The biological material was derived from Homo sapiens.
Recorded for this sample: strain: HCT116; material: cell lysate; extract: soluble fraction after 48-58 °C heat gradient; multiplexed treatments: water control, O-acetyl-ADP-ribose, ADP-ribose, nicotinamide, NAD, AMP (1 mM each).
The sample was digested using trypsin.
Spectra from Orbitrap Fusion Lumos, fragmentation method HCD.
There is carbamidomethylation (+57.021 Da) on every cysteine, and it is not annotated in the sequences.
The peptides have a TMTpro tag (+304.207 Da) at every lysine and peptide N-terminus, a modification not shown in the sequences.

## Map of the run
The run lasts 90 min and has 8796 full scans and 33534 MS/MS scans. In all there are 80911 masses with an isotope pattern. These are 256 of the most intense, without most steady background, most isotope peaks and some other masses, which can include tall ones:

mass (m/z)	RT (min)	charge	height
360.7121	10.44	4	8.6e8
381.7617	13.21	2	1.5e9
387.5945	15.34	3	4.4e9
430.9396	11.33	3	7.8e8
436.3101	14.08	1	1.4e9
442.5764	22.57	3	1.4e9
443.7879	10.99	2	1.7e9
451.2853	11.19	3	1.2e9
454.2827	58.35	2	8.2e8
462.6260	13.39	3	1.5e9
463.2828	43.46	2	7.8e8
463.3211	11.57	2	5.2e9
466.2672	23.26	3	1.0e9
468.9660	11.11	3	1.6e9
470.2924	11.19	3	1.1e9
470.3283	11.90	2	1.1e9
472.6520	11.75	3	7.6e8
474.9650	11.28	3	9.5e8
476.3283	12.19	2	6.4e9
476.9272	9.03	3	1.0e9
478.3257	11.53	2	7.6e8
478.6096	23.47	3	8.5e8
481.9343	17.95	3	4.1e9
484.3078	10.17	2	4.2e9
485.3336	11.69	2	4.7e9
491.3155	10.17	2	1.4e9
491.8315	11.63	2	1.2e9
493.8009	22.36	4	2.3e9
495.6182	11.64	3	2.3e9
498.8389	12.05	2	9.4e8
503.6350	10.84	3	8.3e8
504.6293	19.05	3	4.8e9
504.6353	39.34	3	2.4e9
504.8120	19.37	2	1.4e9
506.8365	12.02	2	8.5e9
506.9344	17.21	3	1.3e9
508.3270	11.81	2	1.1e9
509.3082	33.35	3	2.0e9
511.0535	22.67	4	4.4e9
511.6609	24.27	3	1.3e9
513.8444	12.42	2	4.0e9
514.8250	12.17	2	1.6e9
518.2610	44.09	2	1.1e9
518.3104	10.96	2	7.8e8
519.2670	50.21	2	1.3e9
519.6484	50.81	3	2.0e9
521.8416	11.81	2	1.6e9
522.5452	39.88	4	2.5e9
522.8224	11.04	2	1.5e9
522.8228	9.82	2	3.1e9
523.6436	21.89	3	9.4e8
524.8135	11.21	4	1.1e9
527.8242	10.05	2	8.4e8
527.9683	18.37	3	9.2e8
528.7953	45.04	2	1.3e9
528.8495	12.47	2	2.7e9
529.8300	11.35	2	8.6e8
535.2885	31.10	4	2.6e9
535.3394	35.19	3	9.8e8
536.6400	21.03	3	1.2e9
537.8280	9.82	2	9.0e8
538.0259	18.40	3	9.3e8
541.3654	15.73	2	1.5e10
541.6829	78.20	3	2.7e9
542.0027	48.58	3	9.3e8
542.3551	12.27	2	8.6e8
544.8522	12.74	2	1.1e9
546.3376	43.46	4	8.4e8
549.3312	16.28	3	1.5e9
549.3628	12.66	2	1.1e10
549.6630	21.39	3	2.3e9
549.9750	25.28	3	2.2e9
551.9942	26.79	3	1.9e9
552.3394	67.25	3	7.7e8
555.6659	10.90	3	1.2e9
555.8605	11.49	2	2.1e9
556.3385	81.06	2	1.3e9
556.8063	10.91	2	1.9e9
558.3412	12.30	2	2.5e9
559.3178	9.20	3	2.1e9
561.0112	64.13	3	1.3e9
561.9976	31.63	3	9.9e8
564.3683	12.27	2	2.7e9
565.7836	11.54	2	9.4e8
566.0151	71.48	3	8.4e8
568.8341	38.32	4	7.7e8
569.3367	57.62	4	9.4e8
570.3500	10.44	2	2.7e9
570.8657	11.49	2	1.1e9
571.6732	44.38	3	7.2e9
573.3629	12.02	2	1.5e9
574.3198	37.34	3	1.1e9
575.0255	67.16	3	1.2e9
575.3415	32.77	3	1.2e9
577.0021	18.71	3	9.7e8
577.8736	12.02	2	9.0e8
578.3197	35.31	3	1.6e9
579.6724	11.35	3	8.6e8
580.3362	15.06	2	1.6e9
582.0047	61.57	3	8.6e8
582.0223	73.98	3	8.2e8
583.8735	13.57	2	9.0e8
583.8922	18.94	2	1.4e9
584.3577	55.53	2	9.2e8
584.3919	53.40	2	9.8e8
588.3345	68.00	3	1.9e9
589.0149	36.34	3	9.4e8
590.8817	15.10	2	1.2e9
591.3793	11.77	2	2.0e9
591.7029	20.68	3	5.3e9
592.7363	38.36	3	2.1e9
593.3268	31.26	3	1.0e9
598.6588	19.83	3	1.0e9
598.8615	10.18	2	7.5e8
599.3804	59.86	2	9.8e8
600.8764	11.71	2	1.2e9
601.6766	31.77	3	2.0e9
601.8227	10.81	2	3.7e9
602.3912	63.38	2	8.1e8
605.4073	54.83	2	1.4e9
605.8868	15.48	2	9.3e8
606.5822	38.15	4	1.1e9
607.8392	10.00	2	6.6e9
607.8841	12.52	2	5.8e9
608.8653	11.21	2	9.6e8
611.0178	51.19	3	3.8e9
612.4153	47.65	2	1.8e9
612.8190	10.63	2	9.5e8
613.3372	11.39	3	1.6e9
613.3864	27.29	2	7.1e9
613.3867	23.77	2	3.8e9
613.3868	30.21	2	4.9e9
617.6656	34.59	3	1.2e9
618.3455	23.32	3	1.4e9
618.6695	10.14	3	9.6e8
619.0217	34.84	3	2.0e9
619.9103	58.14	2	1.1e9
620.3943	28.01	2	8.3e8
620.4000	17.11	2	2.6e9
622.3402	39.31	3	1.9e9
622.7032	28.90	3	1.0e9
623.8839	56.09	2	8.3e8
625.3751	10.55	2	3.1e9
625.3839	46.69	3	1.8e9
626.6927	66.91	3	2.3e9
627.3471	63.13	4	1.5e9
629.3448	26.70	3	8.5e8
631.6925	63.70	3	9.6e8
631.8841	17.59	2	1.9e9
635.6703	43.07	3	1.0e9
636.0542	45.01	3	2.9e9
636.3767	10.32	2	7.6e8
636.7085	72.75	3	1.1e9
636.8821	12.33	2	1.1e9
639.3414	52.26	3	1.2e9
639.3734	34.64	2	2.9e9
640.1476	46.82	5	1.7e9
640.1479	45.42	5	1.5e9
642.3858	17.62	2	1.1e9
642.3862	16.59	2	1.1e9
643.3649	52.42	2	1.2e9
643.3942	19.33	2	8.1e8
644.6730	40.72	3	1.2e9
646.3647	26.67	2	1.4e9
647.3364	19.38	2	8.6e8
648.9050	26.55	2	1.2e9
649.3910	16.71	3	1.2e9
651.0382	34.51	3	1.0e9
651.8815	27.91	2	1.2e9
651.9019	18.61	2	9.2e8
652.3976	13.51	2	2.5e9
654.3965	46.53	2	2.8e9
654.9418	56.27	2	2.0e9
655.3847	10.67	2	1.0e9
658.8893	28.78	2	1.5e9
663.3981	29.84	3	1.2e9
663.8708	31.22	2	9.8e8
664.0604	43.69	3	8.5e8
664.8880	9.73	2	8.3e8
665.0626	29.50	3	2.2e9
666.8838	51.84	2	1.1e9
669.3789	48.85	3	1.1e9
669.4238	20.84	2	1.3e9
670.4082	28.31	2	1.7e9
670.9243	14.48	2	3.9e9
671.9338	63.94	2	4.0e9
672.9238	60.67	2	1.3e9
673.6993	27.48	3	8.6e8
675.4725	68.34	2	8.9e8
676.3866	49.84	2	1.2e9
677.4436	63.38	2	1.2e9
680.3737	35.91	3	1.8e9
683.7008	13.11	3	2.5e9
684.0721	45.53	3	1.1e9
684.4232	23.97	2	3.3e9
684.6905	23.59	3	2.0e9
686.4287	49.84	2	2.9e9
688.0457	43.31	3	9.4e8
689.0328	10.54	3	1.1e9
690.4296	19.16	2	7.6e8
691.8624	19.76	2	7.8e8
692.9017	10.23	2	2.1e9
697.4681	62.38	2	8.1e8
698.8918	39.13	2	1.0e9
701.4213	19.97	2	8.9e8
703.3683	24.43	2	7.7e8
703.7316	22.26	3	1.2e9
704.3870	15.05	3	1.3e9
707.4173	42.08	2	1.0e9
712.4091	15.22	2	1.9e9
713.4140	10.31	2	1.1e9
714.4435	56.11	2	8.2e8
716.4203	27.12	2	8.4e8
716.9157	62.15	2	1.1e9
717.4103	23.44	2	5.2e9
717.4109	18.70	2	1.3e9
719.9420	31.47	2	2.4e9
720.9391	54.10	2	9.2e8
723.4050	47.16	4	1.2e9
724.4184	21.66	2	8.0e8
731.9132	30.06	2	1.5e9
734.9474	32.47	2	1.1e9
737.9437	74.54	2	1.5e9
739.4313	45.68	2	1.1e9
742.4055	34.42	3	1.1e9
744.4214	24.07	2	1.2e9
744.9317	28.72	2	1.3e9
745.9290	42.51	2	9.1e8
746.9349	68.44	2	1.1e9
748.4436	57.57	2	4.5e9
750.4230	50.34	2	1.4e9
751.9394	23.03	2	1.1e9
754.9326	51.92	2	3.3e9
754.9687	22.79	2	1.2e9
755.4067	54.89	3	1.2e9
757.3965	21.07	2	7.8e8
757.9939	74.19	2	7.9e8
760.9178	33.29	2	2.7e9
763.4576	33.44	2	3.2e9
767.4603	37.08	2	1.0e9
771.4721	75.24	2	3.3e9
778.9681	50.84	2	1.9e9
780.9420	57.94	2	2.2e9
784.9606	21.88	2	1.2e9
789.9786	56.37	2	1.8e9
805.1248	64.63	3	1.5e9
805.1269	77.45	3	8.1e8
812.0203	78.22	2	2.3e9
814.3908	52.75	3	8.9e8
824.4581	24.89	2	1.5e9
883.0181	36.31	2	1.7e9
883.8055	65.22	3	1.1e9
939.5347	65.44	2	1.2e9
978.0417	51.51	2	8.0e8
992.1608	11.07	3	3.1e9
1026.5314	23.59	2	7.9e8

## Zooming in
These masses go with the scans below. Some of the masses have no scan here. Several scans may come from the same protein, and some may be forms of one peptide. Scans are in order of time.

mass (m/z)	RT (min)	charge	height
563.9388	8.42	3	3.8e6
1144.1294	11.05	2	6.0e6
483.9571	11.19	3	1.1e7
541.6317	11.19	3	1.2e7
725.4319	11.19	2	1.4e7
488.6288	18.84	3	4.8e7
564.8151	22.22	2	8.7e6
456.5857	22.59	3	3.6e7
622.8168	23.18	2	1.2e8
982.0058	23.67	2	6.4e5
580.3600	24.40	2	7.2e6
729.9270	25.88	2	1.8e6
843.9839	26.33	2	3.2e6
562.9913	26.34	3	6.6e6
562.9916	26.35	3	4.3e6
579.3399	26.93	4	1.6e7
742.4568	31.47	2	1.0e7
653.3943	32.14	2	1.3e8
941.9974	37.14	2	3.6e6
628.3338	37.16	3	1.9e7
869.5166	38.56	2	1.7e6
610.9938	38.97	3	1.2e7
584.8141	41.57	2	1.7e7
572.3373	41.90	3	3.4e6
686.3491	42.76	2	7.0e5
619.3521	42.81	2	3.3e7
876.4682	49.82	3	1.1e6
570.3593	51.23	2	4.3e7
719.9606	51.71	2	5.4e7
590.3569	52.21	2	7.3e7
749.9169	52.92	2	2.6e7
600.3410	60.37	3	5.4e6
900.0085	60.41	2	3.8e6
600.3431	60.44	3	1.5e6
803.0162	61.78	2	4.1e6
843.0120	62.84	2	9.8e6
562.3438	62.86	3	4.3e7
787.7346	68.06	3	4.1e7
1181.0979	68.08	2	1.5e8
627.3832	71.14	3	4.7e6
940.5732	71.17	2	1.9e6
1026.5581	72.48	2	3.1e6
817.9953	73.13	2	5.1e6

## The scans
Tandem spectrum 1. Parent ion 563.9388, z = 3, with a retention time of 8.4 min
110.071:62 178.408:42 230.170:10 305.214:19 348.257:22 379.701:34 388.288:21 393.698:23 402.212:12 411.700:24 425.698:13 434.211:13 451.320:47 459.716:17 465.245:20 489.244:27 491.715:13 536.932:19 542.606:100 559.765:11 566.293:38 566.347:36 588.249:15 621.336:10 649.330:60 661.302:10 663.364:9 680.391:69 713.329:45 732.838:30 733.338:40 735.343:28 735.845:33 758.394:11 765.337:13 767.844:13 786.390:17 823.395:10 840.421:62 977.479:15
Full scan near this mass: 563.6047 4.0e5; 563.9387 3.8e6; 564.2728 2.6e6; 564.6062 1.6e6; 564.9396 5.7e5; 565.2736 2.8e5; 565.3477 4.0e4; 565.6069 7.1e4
Hits: {"CTM[Oxidation]HCNDK": "99%"}
Source protein: Protein FAM136A (FAM136A, Q96C01)
Annotated peaks:
ion	m/z
imm. H	110.071
whole tag	305.214
b4++	425.698
y1	451.320
b1	465.245
y5++	489.244
precursor-CH4SO+++	542.606
b2	566.293
y2	566.347
b3-CH4SO	649.330
y3-NH3	663.364
y3	680.391
b3	713.329
b4-CH4SO	786.390
y4-NH3	823.395
y4	840.421
y5	977.479

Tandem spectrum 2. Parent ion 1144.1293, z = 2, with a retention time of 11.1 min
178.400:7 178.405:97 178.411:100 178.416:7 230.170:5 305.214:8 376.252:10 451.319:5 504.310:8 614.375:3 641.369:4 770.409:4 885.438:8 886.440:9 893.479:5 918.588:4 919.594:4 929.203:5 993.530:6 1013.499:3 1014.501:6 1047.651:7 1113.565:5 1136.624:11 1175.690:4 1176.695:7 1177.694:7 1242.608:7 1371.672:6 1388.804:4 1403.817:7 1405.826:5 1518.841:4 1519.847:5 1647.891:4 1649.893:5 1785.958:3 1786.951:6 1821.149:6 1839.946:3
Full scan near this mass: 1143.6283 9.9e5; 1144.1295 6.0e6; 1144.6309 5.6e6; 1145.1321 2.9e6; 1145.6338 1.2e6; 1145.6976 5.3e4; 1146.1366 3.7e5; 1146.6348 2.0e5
Hits: none found

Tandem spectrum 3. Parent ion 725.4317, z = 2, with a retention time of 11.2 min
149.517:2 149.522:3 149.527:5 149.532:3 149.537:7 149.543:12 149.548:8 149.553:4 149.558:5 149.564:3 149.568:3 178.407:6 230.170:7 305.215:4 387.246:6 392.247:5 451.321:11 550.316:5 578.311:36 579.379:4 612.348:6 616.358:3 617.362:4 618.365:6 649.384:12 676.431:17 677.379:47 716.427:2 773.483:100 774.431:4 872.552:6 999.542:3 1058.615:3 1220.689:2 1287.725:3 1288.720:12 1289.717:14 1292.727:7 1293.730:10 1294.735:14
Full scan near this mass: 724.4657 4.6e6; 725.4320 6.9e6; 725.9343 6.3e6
Hits: {"SGEVPPQK": "99%"}
Source protein: Protein lin-7 homolog C (LIN7C, Q9NUP9)
Annotated peaks:
ion	m/z
whole tag	305.215
y4++	387.246
b1	392.247
y1	451.321
a3	550.316
b3	578.311
y2	579.379
a4	649.384
y3	676.431
b4	677.379
precursor-H2O++	716.427
y4	773.483
b5	774.431
y5	872.552
b7	999.542
y7	1058.615

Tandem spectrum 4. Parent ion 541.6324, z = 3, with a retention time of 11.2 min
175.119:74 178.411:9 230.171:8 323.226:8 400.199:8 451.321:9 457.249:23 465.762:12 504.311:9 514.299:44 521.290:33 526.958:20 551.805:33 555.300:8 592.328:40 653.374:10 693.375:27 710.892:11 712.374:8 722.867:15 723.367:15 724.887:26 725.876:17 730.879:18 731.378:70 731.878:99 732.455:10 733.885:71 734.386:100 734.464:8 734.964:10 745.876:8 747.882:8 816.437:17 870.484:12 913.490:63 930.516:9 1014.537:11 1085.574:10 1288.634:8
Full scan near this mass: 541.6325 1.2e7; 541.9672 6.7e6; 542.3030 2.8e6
Hits: {"SEATPYRPLER": "99%"}
Source protein: Transmembrane protein 179B (TMEM179B, Q7Z7N9)
Annotated peaks:
ion	m/z
y1	175.119
y7-NH3++	457.249
y7++	465.762
y4	514.299
b2	521.290
y9++	551.805
b7++	555.300
b3	592.328
y5-NH3	653.374
b4	693.375
b10++	724.887
y6-NH3	816.437
y7-NH3	913.490
y7	930.516
y8-NH3	1014.537
y9-NH3	1085.574

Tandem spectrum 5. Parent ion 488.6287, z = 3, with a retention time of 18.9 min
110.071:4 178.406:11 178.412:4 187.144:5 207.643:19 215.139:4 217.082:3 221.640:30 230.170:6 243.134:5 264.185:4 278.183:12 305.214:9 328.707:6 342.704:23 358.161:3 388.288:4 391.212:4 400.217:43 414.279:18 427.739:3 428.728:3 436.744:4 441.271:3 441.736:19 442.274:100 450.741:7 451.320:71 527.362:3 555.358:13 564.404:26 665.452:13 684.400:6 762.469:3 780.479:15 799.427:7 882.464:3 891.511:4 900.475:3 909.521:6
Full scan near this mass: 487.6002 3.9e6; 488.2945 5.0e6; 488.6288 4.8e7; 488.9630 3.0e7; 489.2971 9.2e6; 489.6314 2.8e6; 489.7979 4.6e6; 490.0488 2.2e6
Hits: {"HLEDTLK": "99%"}
Source protein: GRIP and coiled-coil domain-containing protein 2 (GCC2, Q8IWJ2) (or a close relative)
Annotated peaks:
ion	m/z
imm. H	110.071
int(TL-CO)	187.144
int(TL)	215.139
int(DT)	217.082
b1++	221.640
int(LE)	243.134
b2++	278.183
whole tag	305.214
b3++	342.704
int(LED)	358.161
b4-H2O++	391.212
b4++	400.217
a1	414.279
b5-H2O++	441.736
b1	442.274
b5++	450.741
y1	451.320
a2	527.362
b2	555.358
y2	564.404
y3	665.452
b3	684.400
y4-H2O	762.469
y4	780.479
b4	799.427
b5-H2O	882.464
y5-H2O	891.511
b5	900.475
y5	909.521

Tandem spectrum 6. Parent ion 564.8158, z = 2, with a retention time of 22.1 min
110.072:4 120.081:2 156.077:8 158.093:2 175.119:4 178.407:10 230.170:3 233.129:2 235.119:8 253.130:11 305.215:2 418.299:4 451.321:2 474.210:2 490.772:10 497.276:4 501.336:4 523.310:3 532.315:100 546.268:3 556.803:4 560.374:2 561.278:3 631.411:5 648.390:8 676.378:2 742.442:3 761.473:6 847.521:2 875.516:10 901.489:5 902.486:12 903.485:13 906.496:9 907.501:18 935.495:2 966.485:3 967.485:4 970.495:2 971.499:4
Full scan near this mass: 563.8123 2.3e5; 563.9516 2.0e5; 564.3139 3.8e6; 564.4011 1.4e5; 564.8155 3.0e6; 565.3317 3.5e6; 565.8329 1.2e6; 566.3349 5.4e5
Hits: no confident match

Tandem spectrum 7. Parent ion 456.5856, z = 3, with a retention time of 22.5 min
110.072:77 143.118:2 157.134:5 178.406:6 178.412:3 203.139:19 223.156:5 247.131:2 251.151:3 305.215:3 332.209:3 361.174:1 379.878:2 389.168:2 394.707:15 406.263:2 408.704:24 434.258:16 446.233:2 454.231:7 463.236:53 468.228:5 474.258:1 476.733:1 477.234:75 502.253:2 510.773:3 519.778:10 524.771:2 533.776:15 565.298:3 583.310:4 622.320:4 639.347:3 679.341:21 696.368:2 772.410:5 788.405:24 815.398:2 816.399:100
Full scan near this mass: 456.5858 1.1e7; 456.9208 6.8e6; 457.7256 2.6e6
Hits: {"EMGGHHIVAL": "99%"}
Source protein: Hypoxanthine-guanine phosphoribosyltransferase (HPRT1, P00492)
Annotated peaks:
ion	m/z
imm. H	110.072
y2	203.139
int(HI-CO)	223.156
int(HI)	251.151
whole tag	305.215
int(GGHH)	389.168
a1	406.263
b5++	408.704
b1	434.258
b6-H2O++	468.228
b6++	477.234
b7-H2O++	524.771
b7++	533.776
b2	565.298
b8++	583.310
b3	622.320
b4	679.341
a5	788.405
b5	816.399

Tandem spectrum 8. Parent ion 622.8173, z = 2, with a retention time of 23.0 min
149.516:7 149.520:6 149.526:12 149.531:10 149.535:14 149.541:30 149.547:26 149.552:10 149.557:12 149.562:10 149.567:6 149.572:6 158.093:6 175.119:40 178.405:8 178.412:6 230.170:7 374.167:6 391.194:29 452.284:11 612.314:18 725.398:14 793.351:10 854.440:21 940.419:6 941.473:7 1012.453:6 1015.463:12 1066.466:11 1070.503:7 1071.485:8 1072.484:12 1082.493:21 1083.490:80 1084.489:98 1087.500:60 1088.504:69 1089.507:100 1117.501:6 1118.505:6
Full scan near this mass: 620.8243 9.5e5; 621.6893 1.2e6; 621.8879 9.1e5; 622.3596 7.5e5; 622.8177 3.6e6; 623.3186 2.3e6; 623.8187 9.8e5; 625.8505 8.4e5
Hits: {"FCLESER": "99%"}
Source protein: Polyadenylate-binding protein-interacting protein 1 (PAIP1, Q9H074)
Annotated peaks:
ion	m/z
y1-NH3	158.093
y1	175.119
y3-NH3	374.167
y3	391.194
b1	452.284
b2	612.314
b3	725.398
y6	793.351
b4	854.440
b5	941.473

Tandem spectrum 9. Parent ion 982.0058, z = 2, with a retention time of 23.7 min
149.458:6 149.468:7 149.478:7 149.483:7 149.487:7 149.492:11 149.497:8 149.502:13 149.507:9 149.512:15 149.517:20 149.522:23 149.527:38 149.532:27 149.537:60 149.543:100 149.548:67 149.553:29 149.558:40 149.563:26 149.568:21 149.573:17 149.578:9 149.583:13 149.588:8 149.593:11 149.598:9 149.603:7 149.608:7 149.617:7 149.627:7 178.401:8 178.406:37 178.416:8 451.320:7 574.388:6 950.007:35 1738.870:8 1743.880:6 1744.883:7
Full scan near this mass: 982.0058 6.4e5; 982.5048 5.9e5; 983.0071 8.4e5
Hits: {"CLQLSESENM[Oxidation]K": "60%"}
Source protein: Protein Spindly (SPDL1, Q96EA4), if the peptide is right
Annotated peaks:
ion	m/z
y1	451.320
precursor-CH4SO++	950.007

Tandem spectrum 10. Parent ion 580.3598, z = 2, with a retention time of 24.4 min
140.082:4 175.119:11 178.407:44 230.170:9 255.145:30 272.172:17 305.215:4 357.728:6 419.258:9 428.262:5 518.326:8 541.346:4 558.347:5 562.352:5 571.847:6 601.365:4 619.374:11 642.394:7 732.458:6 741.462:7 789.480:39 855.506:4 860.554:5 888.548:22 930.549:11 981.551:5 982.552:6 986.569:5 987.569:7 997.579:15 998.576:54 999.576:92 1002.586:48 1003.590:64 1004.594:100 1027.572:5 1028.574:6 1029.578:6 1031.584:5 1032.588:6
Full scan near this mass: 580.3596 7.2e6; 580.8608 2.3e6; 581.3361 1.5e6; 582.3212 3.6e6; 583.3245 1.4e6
Hits: {"NVTLGVPR": "99%"}
Source protein: DNA-directed RNA polymerase II subunit RPB1 (POLR2A, P24928)
Annotated peaks:
ion	m/z
y1	175.119
y2-NH3	255.145
y2	272.172
whole tag	305.215
b1	419.258
y4	428.262
b2	518.326
y5	541.346
precursor-NH3++	571.847
b3-H2O	601.365
b3	619.374
y6	642.394
b4	732.458
y7	741.462
b5	789.480
a6	860.554
b6	888.548

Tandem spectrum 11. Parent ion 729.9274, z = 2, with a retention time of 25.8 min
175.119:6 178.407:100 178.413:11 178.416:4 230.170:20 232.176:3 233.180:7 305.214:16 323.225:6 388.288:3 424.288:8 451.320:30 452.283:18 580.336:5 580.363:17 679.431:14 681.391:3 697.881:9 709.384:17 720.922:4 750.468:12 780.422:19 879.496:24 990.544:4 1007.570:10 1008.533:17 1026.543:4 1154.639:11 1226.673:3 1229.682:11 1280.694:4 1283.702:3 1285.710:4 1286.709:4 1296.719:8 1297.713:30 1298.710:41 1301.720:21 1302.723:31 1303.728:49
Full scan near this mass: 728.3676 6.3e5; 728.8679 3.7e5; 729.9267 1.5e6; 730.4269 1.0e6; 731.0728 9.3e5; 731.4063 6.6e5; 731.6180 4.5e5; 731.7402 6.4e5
Hits: {"FQEAVEK": "99%"}
Source protein: Endoplasmic reticulum mannosyl-oligosaccharide 1,2-alpha-mannosidase (MAN1B1, Q9UKM7)
Annotated peaks:
ion	m/z
whole tag	305.214
a1	424.288
y1	451.320
b1	452.283
b2	580.336
y2	580.363
y3	679.431
a3	681.391
b3	709.384
precursor-H2O++	720.922
y4	750.468
b4	780.422
b5	879.496
y6-NH3	990.544
y6	1007.570
b6	1008.533

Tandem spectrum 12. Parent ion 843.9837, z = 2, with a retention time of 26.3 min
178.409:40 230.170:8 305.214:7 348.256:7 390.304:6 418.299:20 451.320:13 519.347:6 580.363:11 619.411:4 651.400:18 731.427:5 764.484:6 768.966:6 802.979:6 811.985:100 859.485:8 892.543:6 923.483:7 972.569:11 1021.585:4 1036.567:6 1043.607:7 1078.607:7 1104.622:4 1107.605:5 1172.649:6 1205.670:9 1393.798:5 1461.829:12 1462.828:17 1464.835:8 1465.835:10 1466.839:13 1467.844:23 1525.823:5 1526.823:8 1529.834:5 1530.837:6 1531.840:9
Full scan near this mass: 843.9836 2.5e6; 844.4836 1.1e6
Hits: {"LTM[Oxidation]EQIAEK": "99%"}
Source protein: DNA-directed RNA polymerase II subunit RPB1 (POLR2A, P24928)
Annotated peaks:
ion	m/z
whole tag	305.214
a1	390.304
b1	418.299
y1	451.320
b2	519.347
y2	580.363
y3	651.400
b4-CH4SO	731.427
y4	764.484
precursor-CH4SO++	811.985
b5-CH4SO	859.485
y5	892.543
b5	923.483
b6-CH4SO	972.569
y6	1021.585
b6	1036.567
b7-CH4SO	1043.607
y7-CH4SO	1104.622
b7	1107.605
b8-CH4SO	1172.649
y8-CH4SO	1205.670

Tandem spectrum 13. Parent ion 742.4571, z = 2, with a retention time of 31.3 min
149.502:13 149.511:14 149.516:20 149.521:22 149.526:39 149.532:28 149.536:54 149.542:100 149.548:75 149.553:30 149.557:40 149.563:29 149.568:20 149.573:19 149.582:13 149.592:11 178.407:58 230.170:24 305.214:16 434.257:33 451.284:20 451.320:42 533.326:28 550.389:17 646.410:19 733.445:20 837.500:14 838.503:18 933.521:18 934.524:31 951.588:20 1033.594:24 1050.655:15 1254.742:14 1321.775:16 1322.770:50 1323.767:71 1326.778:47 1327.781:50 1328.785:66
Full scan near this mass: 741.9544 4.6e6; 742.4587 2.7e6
Hits: {"EVLSAEVK isolated at M+1": "99%"}
Source protein: GRIP and coiled-coil domain-containing protein 2 (GCC2, Q8IWJ2)
Annotated peaks:
ion	m/z
whole tag	305.214
b1	434.257
y1	451.320
b2	533.326
y2	550.389
b3	646.410
b4	733.445
y5	837.500
y5 isotope	838.503
b6	933.521
b6 isotope	934.524

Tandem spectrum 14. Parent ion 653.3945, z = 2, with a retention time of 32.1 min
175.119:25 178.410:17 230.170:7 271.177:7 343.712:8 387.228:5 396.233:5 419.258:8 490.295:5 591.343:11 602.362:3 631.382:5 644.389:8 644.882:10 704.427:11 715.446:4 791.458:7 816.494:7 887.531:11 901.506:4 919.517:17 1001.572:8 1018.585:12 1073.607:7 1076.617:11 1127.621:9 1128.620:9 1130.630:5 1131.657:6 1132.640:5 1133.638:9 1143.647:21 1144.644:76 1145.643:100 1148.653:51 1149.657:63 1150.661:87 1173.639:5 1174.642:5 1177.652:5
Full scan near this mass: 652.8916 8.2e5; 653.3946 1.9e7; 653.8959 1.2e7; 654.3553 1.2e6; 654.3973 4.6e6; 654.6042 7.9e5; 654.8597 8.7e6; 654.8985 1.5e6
Hits: {"NATLSQVLR": "99%"}
Source protein: Protein FAM114A2 (FAM114A2, Q9NRY5)
Annotated peaks:
ion	m/z
y1	175.119
y2-NH3	271.177
b1	419.258
b2	490.295
b3	591.343
y5	602.362
precursor-H2O++	644.389
precursor-NH3++	644.882
b4	704.427
y6	715.446
b5	791.458
y7	816.494
y8	887.531
b6-H2O	901.506
b6	919.517
b7	1018.585

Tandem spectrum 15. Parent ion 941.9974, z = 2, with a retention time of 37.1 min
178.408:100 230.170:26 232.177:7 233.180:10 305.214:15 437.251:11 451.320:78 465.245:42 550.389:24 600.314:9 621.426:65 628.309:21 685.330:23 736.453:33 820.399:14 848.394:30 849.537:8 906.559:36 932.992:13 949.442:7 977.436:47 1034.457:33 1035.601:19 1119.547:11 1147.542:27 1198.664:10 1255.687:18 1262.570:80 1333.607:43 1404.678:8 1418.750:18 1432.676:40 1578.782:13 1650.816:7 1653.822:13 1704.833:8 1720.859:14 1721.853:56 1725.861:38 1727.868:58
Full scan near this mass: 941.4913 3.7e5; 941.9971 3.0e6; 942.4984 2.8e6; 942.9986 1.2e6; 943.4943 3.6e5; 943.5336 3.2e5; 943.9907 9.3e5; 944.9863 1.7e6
Hits: {"CYGYEGIDAVK": "99%"}
Source protein: Eukaryotic translation initiation factor 2 subunit 1 (EIF2S1, P05198)
Annotated peaks:
ion	m/z
whole tag	305.214
a1	437.251
y1	451.320
b1	465.245
y2	550.389
a2	600.314
y3	621.426
b2	628.309
b3	685.330
y4	736.453
a4	820.399
b4	848.394
y5	849.537
y6	906.559
precursor-H2O++	932.992
a5	949.442
b5	977.436
b6	1034.457
y7	1035.601
a7	1119.547
b7	1147.542
y8	1198.664
y9	1255.687
b8	1262.570
b9	1333.607
a10	1404.678
y10	1418.750
b10	1432.676

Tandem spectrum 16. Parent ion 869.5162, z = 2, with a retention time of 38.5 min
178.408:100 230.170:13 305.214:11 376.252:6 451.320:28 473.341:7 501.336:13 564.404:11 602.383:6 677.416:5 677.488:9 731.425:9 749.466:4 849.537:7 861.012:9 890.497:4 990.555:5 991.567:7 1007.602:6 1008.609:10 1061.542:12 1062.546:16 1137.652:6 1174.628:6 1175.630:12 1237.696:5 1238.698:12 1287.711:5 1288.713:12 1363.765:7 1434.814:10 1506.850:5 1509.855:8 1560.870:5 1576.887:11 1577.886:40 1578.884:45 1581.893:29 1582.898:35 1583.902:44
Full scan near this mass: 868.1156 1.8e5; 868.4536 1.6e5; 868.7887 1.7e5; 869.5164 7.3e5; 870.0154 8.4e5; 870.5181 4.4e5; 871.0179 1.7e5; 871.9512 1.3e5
Hits: {"PVTEGTGDIIK": "99%"}
Source protein: GRIP and coiled-coil domain-containing protein 2 (GCC2, Q8IWJ2)
Annotated peaks:
ion	m/z
whole tag	305.214
y1	451.320
a2	473.341
b2	501.336
y2	564.404
b3	602.383
y3	677.488
b4	731.425
y5	849.537
y7	1007.602
b8	1061.542
b9	1174.628
y9	1237.696
b10	1287.711

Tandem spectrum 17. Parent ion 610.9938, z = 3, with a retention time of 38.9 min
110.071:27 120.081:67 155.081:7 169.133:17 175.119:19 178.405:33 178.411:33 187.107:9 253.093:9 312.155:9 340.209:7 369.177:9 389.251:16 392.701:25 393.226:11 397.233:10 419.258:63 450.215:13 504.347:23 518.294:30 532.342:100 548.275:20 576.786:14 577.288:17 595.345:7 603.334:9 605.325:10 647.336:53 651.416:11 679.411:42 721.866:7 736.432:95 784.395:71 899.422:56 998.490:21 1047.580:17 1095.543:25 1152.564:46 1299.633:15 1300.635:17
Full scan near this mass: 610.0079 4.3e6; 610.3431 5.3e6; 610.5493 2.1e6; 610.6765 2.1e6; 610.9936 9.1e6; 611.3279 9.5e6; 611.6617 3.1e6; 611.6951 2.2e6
Hits: {"NLFGPVDHEELTR": "99%"}
Source protein: Cyclin-dependent kinase inhibitor 1B (CDKN1B, P46527)
Annotated peaks:
ion	m/z
imm. H	110.071
imm. F	120.081
int(GP)	155.081
y1	175.119
int(DH)	253.093
int(PVD)	312.155
int(GPVD)	369.177
y3	389.251
y6++	392.701
b1	419.258
y7++	450.215
a2	504.347
y4	518.294
b2	532.342
y9++	548.275
y10++	576.786
y10++ isotope	577.288
y5	647.336
a3	651.416
b3	679.411
b10++	721.866
b4	736.432
y6	784.395
y7	899.422
y8	998.490
b7	1047.580
y9	1095.543
y10	1152.564
y11	1299.633
y11 isotope	1300.635

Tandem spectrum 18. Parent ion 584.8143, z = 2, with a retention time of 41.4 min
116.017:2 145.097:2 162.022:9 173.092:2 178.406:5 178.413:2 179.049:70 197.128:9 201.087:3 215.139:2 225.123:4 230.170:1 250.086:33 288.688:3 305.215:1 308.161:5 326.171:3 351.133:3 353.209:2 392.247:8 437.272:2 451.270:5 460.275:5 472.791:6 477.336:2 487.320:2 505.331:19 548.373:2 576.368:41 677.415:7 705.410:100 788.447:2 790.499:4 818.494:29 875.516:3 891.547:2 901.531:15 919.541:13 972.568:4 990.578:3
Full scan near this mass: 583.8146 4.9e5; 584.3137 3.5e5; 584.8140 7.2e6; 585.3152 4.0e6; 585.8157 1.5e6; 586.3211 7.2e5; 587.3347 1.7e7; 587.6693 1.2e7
Hits: {"SLAELTAC": "99%"}
Source protein: Protein FAM114A2 (FAM114A2, Q9NRY5)
Annotated peaks:
ion	m/z
int(TA-CO)	145.097
int(TA)	173.092
y1	179.049
int(LT-H2O)	197.128
int(AE)	201.087
int(LT)	215.139
y2	250.086
whole tag	305.215
y3	351.133
b1	392.247
a2	477.336
b2-H2O	487.320
b2	505.331
a3	548.373
b3	576.368
a4	677.415
b4	705.410
a5	790.499
b5	818.494
a6	891.547
b6-H2O	901.531
b6	919.541
b7-H2O	972.568
b7	990.578

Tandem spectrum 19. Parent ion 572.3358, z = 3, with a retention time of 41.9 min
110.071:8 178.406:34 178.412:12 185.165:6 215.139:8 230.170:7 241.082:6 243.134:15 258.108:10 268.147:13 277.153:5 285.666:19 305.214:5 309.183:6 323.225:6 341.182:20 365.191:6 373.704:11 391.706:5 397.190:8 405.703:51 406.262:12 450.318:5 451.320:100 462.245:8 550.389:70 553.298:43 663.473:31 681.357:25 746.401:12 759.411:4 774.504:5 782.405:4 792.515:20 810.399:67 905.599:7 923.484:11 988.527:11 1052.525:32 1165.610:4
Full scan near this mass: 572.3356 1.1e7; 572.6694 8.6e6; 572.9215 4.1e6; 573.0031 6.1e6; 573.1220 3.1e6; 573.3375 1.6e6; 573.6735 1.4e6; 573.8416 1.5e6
Hits: {"TM[Oxidation]QELELVK": "99%"}
Source protein: GRIP and coiled-coil domain-containing protein 2 (GCC2, Q8IWJ2)
Annotated peaks:
ion	m/z
int(EL-CO)	215.139
int(EL)	243.134
int(QE)	258.108
whole tag	305.214
b1	406.262
y1	451.320
y2	550.389
b2	553.298
y3	663.473
b3	681.357
b4-CH4SO	746.401
y4-H2O	774.504
a4	782.405
y4	792.515
b4	810.399
y5	905.599
b5	923.484
b6-CH4SO	988.527
b6	1052.525
b7	1165.610

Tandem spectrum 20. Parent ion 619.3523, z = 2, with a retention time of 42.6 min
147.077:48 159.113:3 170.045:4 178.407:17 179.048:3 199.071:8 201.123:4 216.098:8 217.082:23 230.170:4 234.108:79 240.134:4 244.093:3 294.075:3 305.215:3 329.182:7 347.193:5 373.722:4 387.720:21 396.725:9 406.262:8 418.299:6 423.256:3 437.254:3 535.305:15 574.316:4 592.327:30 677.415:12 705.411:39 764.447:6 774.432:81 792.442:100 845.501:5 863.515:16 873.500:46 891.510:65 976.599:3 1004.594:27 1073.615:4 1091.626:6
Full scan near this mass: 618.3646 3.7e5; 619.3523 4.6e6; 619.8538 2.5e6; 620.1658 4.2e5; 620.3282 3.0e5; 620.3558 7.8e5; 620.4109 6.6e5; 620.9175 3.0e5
Hits: {"TEGLSVLSQ": "99%"}
Source protein: Eukaryotic translation initiation factor 2 subunit 1 (EIF2S1, P05198)
Annotated peaks:
ion	m/z
y1	147.077
int(LS)	201.123
y2-H2O	216.098
y2-NH3	217.082
y2	234.108
whole tag	305.215
y3-H2O	329.182
y3	347.193
b1	406.262
b2	535.305
b3-H2O	574.316
b3	592.327
a4	677.415
b4	705.411
a5	764.447
b5-H2O	774.432
b5	792.442
a6	863.515
b6-H2O	873.500
b6	891.510
a7	976.599
b7	1004.594
b8-H2O	1073.615
b8	1091.626

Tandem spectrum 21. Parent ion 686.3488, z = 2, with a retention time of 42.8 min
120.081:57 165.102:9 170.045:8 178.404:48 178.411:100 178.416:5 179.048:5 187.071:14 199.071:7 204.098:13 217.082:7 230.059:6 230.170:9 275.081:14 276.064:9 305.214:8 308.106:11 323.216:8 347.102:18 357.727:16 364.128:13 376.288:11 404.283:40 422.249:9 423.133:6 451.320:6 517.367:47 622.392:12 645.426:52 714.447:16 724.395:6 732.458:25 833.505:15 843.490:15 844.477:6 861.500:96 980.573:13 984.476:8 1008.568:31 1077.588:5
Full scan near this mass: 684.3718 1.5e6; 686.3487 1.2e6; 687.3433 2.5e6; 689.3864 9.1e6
Hits: {"VLQSEFCNA": "99%"}
Source protein: Protein lin-7 homolog C (LIN7C, Q9NUP9)
Annotated peaks:
ion	m/z
imm. F	120.081
y2-NH3	187.071
int(SE-H2O)	199.071
y2	204.098
int(SE)	217.082
int(CN)	275.081
whole tag	305.214
int(FC)	308.106
y3-NH3	347.102
y3	364.128
a1	376.288
b1	404.283
b2	517.367
b3	645.426
b4-H2O	714.447
b4	732.458
a5	833.505
b5-H2O	843.490
b5-NH3	844.477
b5	861.500
a6	980.573
b6	1008.568

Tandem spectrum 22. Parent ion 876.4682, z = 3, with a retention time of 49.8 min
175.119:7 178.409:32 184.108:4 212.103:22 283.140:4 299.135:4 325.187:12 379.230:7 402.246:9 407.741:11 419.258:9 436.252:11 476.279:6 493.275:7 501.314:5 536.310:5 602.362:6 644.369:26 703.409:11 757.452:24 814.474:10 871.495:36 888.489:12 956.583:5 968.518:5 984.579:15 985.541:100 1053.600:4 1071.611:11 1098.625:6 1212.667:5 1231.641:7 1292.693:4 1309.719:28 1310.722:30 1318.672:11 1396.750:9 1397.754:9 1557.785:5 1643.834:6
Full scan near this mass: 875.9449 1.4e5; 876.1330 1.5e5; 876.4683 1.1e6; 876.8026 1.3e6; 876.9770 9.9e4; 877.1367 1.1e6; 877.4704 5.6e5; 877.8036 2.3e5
Hits: {"NGPALGGLSCSPNLPGQTTVQVR": "99%"}
Source protein: RNA-binding E3 ubiquitin-protein ligase MEX3C (MEX3C, Q5U5Q3)
Annotated peaks:
ion	m/z
y1	175.119
int(PN-CO)	184.108
int(PN)	212.103
int(PGQ)	283.140
int(SPN)	299.135
int(PNL)	325.187
y3	402.246
b1	419.258
b2	476.279
y9++	493.275
y4	501.314
y5	602.362
b4	644.369
y6	703.409
b5	757.452
b6	814.474
b7	871.495
y8	888.489
a8	956.583
y9-NH3	968.518
b8	984.579
y9	985.541
b9-H2O	1053.600
b9	1071.611
y10	1098.625
y11	1212.667
b10	1231.641
y12-NH3	1292.693
y12	1309.719
y12 isotope	1310.722
b11	1318.672
y13	1396.750
y13 isotope	1397.754

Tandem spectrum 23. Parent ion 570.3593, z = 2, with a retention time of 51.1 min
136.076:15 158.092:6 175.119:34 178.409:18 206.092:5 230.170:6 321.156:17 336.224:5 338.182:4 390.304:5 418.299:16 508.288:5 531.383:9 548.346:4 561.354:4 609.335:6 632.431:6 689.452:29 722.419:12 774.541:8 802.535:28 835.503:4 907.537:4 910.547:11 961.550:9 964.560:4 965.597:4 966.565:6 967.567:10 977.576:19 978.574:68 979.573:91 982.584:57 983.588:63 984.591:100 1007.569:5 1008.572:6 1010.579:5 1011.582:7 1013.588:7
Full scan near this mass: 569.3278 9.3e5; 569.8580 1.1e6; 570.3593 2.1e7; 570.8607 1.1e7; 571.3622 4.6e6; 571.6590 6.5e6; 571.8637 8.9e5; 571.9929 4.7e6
Hits: {"LLTGLYR": "98%"}
Source protein: Signal recognition particle receptor subunit beta (SRPRB, Q9Y5M8)
Annotated peaks:
ion	m/z
imm. Y	136.076
y1-NH3	158.092
y1	175.119
y2-NH3	321.156
y2	338.182
a1	390.304
b1	418.299
y4	508.288
b2	531.383
precursor-H2O++	561.354
y5	609.335
b3	632.431
b4	689.452
y6	722.419
a5	774.541
b5	802.535
b6	965.597

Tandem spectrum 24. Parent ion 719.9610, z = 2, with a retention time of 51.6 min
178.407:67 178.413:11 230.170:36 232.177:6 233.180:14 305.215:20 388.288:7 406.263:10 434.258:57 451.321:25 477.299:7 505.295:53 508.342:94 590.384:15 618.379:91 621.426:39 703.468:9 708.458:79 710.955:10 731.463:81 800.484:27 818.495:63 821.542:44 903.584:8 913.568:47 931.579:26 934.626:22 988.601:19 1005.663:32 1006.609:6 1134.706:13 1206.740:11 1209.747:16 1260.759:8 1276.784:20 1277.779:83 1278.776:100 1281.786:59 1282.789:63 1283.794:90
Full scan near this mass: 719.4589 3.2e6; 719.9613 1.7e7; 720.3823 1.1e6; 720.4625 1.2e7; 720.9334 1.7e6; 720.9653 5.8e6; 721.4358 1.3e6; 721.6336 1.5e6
Hits: {"EALLSIGK": "99%"}
Source protein: Protein FAM136A (FAM136A, Q96C01)
Annotated peaks:
ion	m/z
whole tag	305.215
a1	406.263
b1	434.258
y1	451.321
a2	477.299
b2	505.295
y2	508.342
a3	590.384
b3	618.379
y3	621.426
a4	703.468
y4	708.458
precursor-H2O++	710.955
b4	731.463
b5-H2O	800.484
b5	818.495
y5	821.542
a6	903.584
b6-H2O	913.568
b6	931.579
y6	934.626
b7	988.601
y7	1005.663

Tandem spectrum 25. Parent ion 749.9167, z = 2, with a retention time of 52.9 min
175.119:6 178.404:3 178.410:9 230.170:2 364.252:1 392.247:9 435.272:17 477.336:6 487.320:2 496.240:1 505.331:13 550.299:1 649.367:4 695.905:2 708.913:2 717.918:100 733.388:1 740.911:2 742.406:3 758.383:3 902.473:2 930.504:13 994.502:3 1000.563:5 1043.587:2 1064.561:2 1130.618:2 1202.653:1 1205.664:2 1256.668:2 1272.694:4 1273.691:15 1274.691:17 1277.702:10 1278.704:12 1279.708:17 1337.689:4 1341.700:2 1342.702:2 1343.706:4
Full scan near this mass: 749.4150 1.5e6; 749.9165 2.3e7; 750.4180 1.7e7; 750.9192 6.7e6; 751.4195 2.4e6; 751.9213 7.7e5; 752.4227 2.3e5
Hits: {"SIPM[Oxidation]TVDFIR": "99%"}
Source protein: Hypoxanthine-guanine phosphoribosyltransferase (HPRT1, P00492)
Annotated peaks:
ion	m/z
y1	175.119
a1	364.252
b1	392.247
y3	435.272
a2	477.336
b2-H2O	487.320
b2	505.331
y4	550.299
y5	649.367
precursor-CH4SO++	717.918
y6-NH3	733.388
precursor-H2O++	740.911
y8-CH4SO	930.504
y8	994.502
b7-CH4SO	1000.563
y9-CH4SO	1043.587
b7	1064.561

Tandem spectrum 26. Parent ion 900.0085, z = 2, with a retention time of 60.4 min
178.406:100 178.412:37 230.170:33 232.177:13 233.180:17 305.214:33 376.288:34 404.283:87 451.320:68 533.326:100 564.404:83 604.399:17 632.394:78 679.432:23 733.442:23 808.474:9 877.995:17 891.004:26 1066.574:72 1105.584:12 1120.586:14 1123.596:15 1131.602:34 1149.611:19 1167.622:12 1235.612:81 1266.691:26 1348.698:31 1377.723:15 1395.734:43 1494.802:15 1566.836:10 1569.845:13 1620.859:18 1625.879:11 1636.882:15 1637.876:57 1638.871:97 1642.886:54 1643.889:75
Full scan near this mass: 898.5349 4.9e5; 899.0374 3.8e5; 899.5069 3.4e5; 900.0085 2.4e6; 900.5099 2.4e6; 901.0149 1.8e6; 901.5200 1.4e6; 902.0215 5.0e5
Hits: {"VEVTE[Dehydrated]FEDIK": "85%"}
Source protein: Protein SET (SET, Q01105) (or a close relative)
Annotated peaks:
ion	m/z
whole tag	305.214
a1	376.288
b1	404.283
y1	451.320
b2	533.326
y2	564.404
a3	604.399
b3	632.394
y3	679.432
b4	733.442
y4	808.474
precursor-H2O++	891.004
y6	1066.574
b7	1120.586
y7-H2O	1149.611
y7	1167.622
b8	1235.612
y8	1266.691
b9	1348.698
y9-H2O	1377.723
y9	1395.734

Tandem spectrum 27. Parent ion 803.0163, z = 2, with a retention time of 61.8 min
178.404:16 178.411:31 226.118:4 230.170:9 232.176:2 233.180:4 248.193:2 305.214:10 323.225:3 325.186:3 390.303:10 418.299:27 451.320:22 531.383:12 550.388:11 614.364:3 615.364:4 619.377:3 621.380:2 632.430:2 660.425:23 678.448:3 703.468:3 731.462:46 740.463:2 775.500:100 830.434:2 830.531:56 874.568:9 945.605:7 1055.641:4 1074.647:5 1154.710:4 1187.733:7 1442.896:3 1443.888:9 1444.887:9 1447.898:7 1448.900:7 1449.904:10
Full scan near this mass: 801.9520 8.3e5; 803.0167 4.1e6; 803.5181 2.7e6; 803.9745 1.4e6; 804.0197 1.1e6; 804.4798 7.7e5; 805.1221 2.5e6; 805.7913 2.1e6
Hits: {"ILEAVPQVK": "99%"}
Source protein: GMP reductase 1 (GMPR, P36959)
Annotated peaks:
ion	m/z
int(PQ)	226.118
whole tag	305.214
int(VPQ)	325.186
a1	390.303
b1	418.299
y1	451.320
b2	531.383
y2	550.388
a3	632.430
b3	660.425
y3	678.448
a4	703.468
b4	731.462
y4	775.500
b5	830.531
y5	874.568
y6	945.605
b7	1055.641
y7	1074.647
b8	1154.710
y8	1187.733

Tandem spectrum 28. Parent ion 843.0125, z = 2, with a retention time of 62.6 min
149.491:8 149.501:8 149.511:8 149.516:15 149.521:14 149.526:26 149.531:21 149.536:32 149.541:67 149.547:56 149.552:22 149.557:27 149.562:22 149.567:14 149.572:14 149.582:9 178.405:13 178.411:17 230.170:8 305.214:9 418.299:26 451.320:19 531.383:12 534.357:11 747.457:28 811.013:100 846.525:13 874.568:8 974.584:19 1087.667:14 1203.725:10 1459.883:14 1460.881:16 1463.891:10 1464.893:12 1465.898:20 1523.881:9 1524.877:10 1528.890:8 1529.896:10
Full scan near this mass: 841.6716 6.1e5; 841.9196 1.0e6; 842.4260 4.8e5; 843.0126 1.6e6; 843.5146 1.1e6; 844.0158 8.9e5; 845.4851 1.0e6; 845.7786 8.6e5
Hits: {"LLTDVQLM[Oxidation]K": "99%"}
Source protein: Heat shock factor protein 1 (HSF1, Q00613)
Annotated peaks:
ion	m/z
whole tag	305.214
b1	418.299
y1	451.320
b2	531.383
y2-CH4SO	534.357
b4	747.457
precursor-CH4SO++	811.013
b5	846.525
y5-CH4SO	874.568
b6	974.584
b7	1087.667
y8-CH4SO	1203.725

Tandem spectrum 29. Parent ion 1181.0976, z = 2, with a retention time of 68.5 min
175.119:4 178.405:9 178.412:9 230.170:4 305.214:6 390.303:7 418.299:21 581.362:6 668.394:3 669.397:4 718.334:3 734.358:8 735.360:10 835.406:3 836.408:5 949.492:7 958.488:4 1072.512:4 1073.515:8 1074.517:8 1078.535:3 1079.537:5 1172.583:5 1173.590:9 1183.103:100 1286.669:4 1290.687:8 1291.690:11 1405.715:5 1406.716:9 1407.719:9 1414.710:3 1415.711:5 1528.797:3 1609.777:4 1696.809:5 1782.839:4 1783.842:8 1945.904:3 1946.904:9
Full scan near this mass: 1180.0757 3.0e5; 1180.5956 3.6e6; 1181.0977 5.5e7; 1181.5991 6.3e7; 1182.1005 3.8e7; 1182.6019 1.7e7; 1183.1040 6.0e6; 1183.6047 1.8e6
Hits: {"LYSSSDDVIELTPSNFNR": "90%"}
Source protein: Protein disulfide-isomerase A6 (PDIA6, Q15084)
Annotated peaks:
ion	m/z
y1	175.119
whole tag	305.214
a1	390.303
b1	418.299
b2	581.362
b3	668.394
y6	734.358
y7	835.406
b7	1072.512
precursor-NH3++	1172.583
y10-NH3	1173.590

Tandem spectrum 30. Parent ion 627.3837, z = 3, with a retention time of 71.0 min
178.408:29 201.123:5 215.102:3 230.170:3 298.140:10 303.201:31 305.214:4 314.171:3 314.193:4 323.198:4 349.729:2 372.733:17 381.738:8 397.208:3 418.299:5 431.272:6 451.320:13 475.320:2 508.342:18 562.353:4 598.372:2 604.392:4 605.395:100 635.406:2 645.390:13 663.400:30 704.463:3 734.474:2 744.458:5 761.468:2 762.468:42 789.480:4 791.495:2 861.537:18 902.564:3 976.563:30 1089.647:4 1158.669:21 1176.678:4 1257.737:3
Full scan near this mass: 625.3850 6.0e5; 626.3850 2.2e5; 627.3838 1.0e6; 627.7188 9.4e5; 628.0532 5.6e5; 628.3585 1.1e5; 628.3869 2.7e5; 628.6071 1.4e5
Hits: {"LGSTVVDLSVPGK": "99%"}
Source protein: Threonylcarbamoyl-AMP synthase (YRDC, Q86U90)
Annotated peaks:
ion	m/z
int(TV)	201.123
int(VD)	215.102
y3++	303.201
whole tag	305.214
int(VVD)	314.171
b1	418.299
y1	451.320
b2	475.320
y2	508.342
b3	562.353
y3	605.395
a4	635.406
b4-H2O	645.390
b4	663.400
y4	704.463
a5	734.474
b5-H2O	744.458
b5	762.468
y5	791.495
b6	861.537
b7	976.563
b8	1089.647
b9-H2O	1158.669
b9	1176.678
b10-H2O	1257.737

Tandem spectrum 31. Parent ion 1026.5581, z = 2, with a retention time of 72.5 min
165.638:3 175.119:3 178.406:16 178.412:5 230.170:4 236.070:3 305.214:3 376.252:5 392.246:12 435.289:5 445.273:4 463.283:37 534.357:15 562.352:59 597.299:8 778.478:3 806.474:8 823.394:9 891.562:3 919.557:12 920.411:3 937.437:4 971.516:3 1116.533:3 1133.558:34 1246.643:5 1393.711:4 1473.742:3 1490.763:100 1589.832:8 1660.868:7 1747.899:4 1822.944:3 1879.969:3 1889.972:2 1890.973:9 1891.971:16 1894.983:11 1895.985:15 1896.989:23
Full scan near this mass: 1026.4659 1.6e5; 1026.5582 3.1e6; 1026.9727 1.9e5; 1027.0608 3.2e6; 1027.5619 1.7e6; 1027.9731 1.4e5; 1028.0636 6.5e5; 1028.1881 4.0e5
Hits: {"SAVPFLPVNPEYSATR": "99%"}
Source protein: ARF GTPase-activating protein GIT1 (GIT1, Q9Y2X7)
Annotated peaks:
ion	m/z
y1	175.119
whole tag	305.214
b1	392.246
a2	435.289
b2-H2O	445.273
b2	463.283
a3	534.357
b3	562.352
y5	597.299
a5	778.478
b5	806.474
y7	823.394
a6	891.562
b6	919.557
y8-NH3	920.411
y8	937.437
y10-NH3	1116.533
y10	1133.558
y11	1246.643
y12	1393.711
y13-NH3	1473.742
y13	1490.763
y14	1589.832
y15	1660.868

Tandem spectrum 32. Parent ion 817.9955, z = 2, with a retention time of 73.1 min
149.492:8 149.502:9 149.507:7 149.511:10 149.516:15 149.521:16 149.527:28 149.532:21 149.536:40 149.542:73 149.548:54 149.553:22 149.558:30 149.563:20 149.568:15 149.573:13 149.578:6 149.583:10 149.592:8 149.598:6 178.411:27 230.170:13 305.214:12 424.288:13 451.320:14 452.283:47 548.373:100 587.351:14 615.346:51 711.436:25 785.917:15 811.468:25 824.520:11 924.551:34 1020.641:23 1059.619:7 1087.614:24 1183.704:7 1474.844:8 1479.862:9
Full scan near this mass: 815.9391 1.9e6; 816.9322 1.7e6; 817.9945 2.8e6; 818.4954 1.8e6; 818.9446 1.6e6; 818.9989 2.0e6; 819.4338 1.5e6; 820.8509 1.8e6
Hits: {"FYPVLYPK": "99%"}
Source protein: Rap1 GTPase-activating protein 1 (RAP1GAP, P47736)
Annotated peaks:
ion	m/z
whole tag	305.214
a1	424.288
y1	451.320
b1	452.283
y2	548.373
a2	587.351
b2	615.346
y3	711.436
b4	811.468
y4	824.520
b5	924.551
y6	1020.641
a6	1059.619
b6	1087.614
y7	1183.704

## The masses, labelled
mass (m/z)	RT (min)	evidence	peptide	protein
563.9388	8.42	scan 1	CTM[Oxidation]HCNDK	FAM136A
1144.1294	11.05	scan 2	no label	-
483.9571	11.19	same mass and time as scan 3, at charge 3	SGEVPPQK	LIN7C
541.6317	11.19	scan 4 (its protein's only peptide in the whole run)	SEATPYRPLER	TMEM179B (rests on one peptide)
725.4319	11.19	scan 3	SGEVPPQK	LIN7C
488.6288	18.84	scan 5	HLEDTLK	GCC2 (or a close relative)
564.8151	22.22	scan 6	no label	-
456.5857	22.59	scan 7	EMGGHHIVAL	HPRT1
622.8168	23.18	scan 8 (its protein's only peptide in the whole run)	FCLESER	PAIP1 (rests on one peptide)
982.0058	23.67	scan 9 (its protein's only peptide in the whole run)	CLQLSESENM[Oxidation]K (uncertain)	SPDL1, if the peptide is right (rests on one peptide)
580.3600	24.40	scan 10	NVTLGVPR	POLR2A
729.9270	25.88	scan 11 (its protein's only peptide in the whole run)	FQEAVEK	MAN1B1 (rests on one peptide)
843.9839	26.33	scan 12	LTM[Oxidation]EQIAEK	POLR2A
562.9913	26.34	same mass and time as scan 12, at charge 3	LTM[Oxidation]EQIAEK	POLR2A
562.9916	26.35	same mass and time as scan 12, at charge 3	LTM[Oxidation]EQIAEK	POLR2A
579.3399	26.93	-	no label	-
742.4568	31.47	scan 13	EVLSAEVK isolated at M+1	GCC2
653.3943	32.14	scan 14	NATLSQVLR	FAM114A2
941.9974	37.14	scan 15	CYGYEGIDAVK	EIF2S1
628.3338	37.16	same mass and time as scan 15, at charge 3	CYGYEGIDAVK	EIF2S1
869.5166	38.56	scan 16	PVTEGTGDIIK	GCC2
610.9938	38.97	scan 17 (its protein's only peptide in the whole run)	NLFGPVDHEELTR	CDKN1B (rests on one peptide)
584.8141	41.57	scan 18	SLAELTAC	FAM114A2
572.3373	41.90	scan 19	TM[Oxidation]QELELVK	GCC2
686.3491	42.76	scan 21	VLQSEFCNA	LIN7C
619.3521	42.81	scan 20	TEGLSVLSQ	EIF2S1
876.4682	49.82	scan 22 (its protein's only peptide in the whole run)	NGPALGGLSCSPNLPGQTTVQVR	MEX3C (rests on one peptide)
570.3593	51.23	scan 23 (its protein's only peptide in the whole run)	LLTGLYR	SRPRB (rests on one peptide)
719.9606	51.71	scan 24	EALLSIGK	FAM136A
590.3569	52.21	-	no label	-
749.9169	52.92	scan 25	SIPM[Oxidation]TVDFIR	HPRT1
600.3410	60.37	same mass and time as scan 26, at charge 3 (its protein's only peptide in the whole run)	VEVTE[Dehydrated]FEDIK	SET (or a close relative) (rests on one peptide)
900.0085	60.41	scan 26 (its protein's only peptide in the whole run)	VEVTE[Dehydrated]FEDIK	SET (or a close relative) (rests on one peptide)
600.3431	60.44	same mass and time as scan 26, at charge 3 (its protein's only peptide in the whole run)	VEVTE[Dehydrated]FEDIK	SET (or a close relative) (rests on one peptide)
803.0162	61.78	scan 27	ILEAVPQVK	GMPR
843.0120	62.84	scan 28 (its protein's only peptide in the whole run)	LLTDVQLM[Oxidation]K	HSF1 (rests on one peptide)
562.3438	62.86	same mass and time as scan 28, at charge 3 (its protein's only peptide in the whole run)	LLTDVQLM[Oxidation]K	HSF1 (rests on one peptide)
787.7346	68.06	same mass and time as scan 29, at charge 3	LYSSSDDVIELTPSNFNR	PDIA6
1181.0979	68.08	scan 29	LYSSSDDVIELTPSNFNR	PDIA6
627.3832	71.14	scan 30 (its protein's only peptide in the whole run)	LGSTVVDLSVPGK	YRDC (rests on one peptide)
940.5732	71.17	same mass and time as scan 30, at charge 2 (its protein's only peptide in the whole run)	LGSTVVDLSVPGK	YRDC (rests on one peptide)
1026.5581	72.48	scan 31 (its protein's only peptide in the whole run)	SAVPFLPVNPEYSATR	GIT1 (rests on one peptide)
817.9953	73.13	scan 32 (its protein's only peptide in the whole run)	FYPVLYPK	RAP1GAP (rests on one peptide)

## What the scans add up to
- Scans 1 and 24: 2 peptides of Protein FAM136A (FAM136A, Q96C01). These scans cover residues 82-89 and 131-138 of its 138 residues.
- Scans 3 and 21: 2 peptides of Protein lin-7 homolog C (LIN7C, Q9NUP9). These scans cover residues 27-34 and 41-49 of its 197 residues.
- Scans 5, 13, 16 and 19: 4 peptides of GRIP and coiled-coil domain-containing protein 2 (GCC2, Q8IWJ2). These scans cover residues 62-72, 336-342, 681-688 and 1141-1149 of its 1684 residues. 1 of the peptides could also come from a close relative.
- Scans 7 and 25: 2 peptides of Hypoxanthine-guanine phosphoribosyltransferase (HPRT1, P00492). These scans cover residues 56-65 and 92-101 of its 218 residues.
- Scans 10 and 12: 2 peptides of DNA-directed RNA polymerase II subunit RPB1 (POLR2A, P24928). These scans cover residues 1116-1123 and 1226-1234 of its 1970 residues.
- Scans 14 and 18: 2 peptides of Protein FAM114A2 (FAM114A2, Q9NRY5). These scans cover residues 205-213 and 381-388 of its 505 residues.
- Scans 15 and 20: 2 peptides of Eukaryotic translation initiation factor 2 subunit 1 (EIF2S1, P05198). These scans cover residues 199-209 and 245-253 of its 315 residues.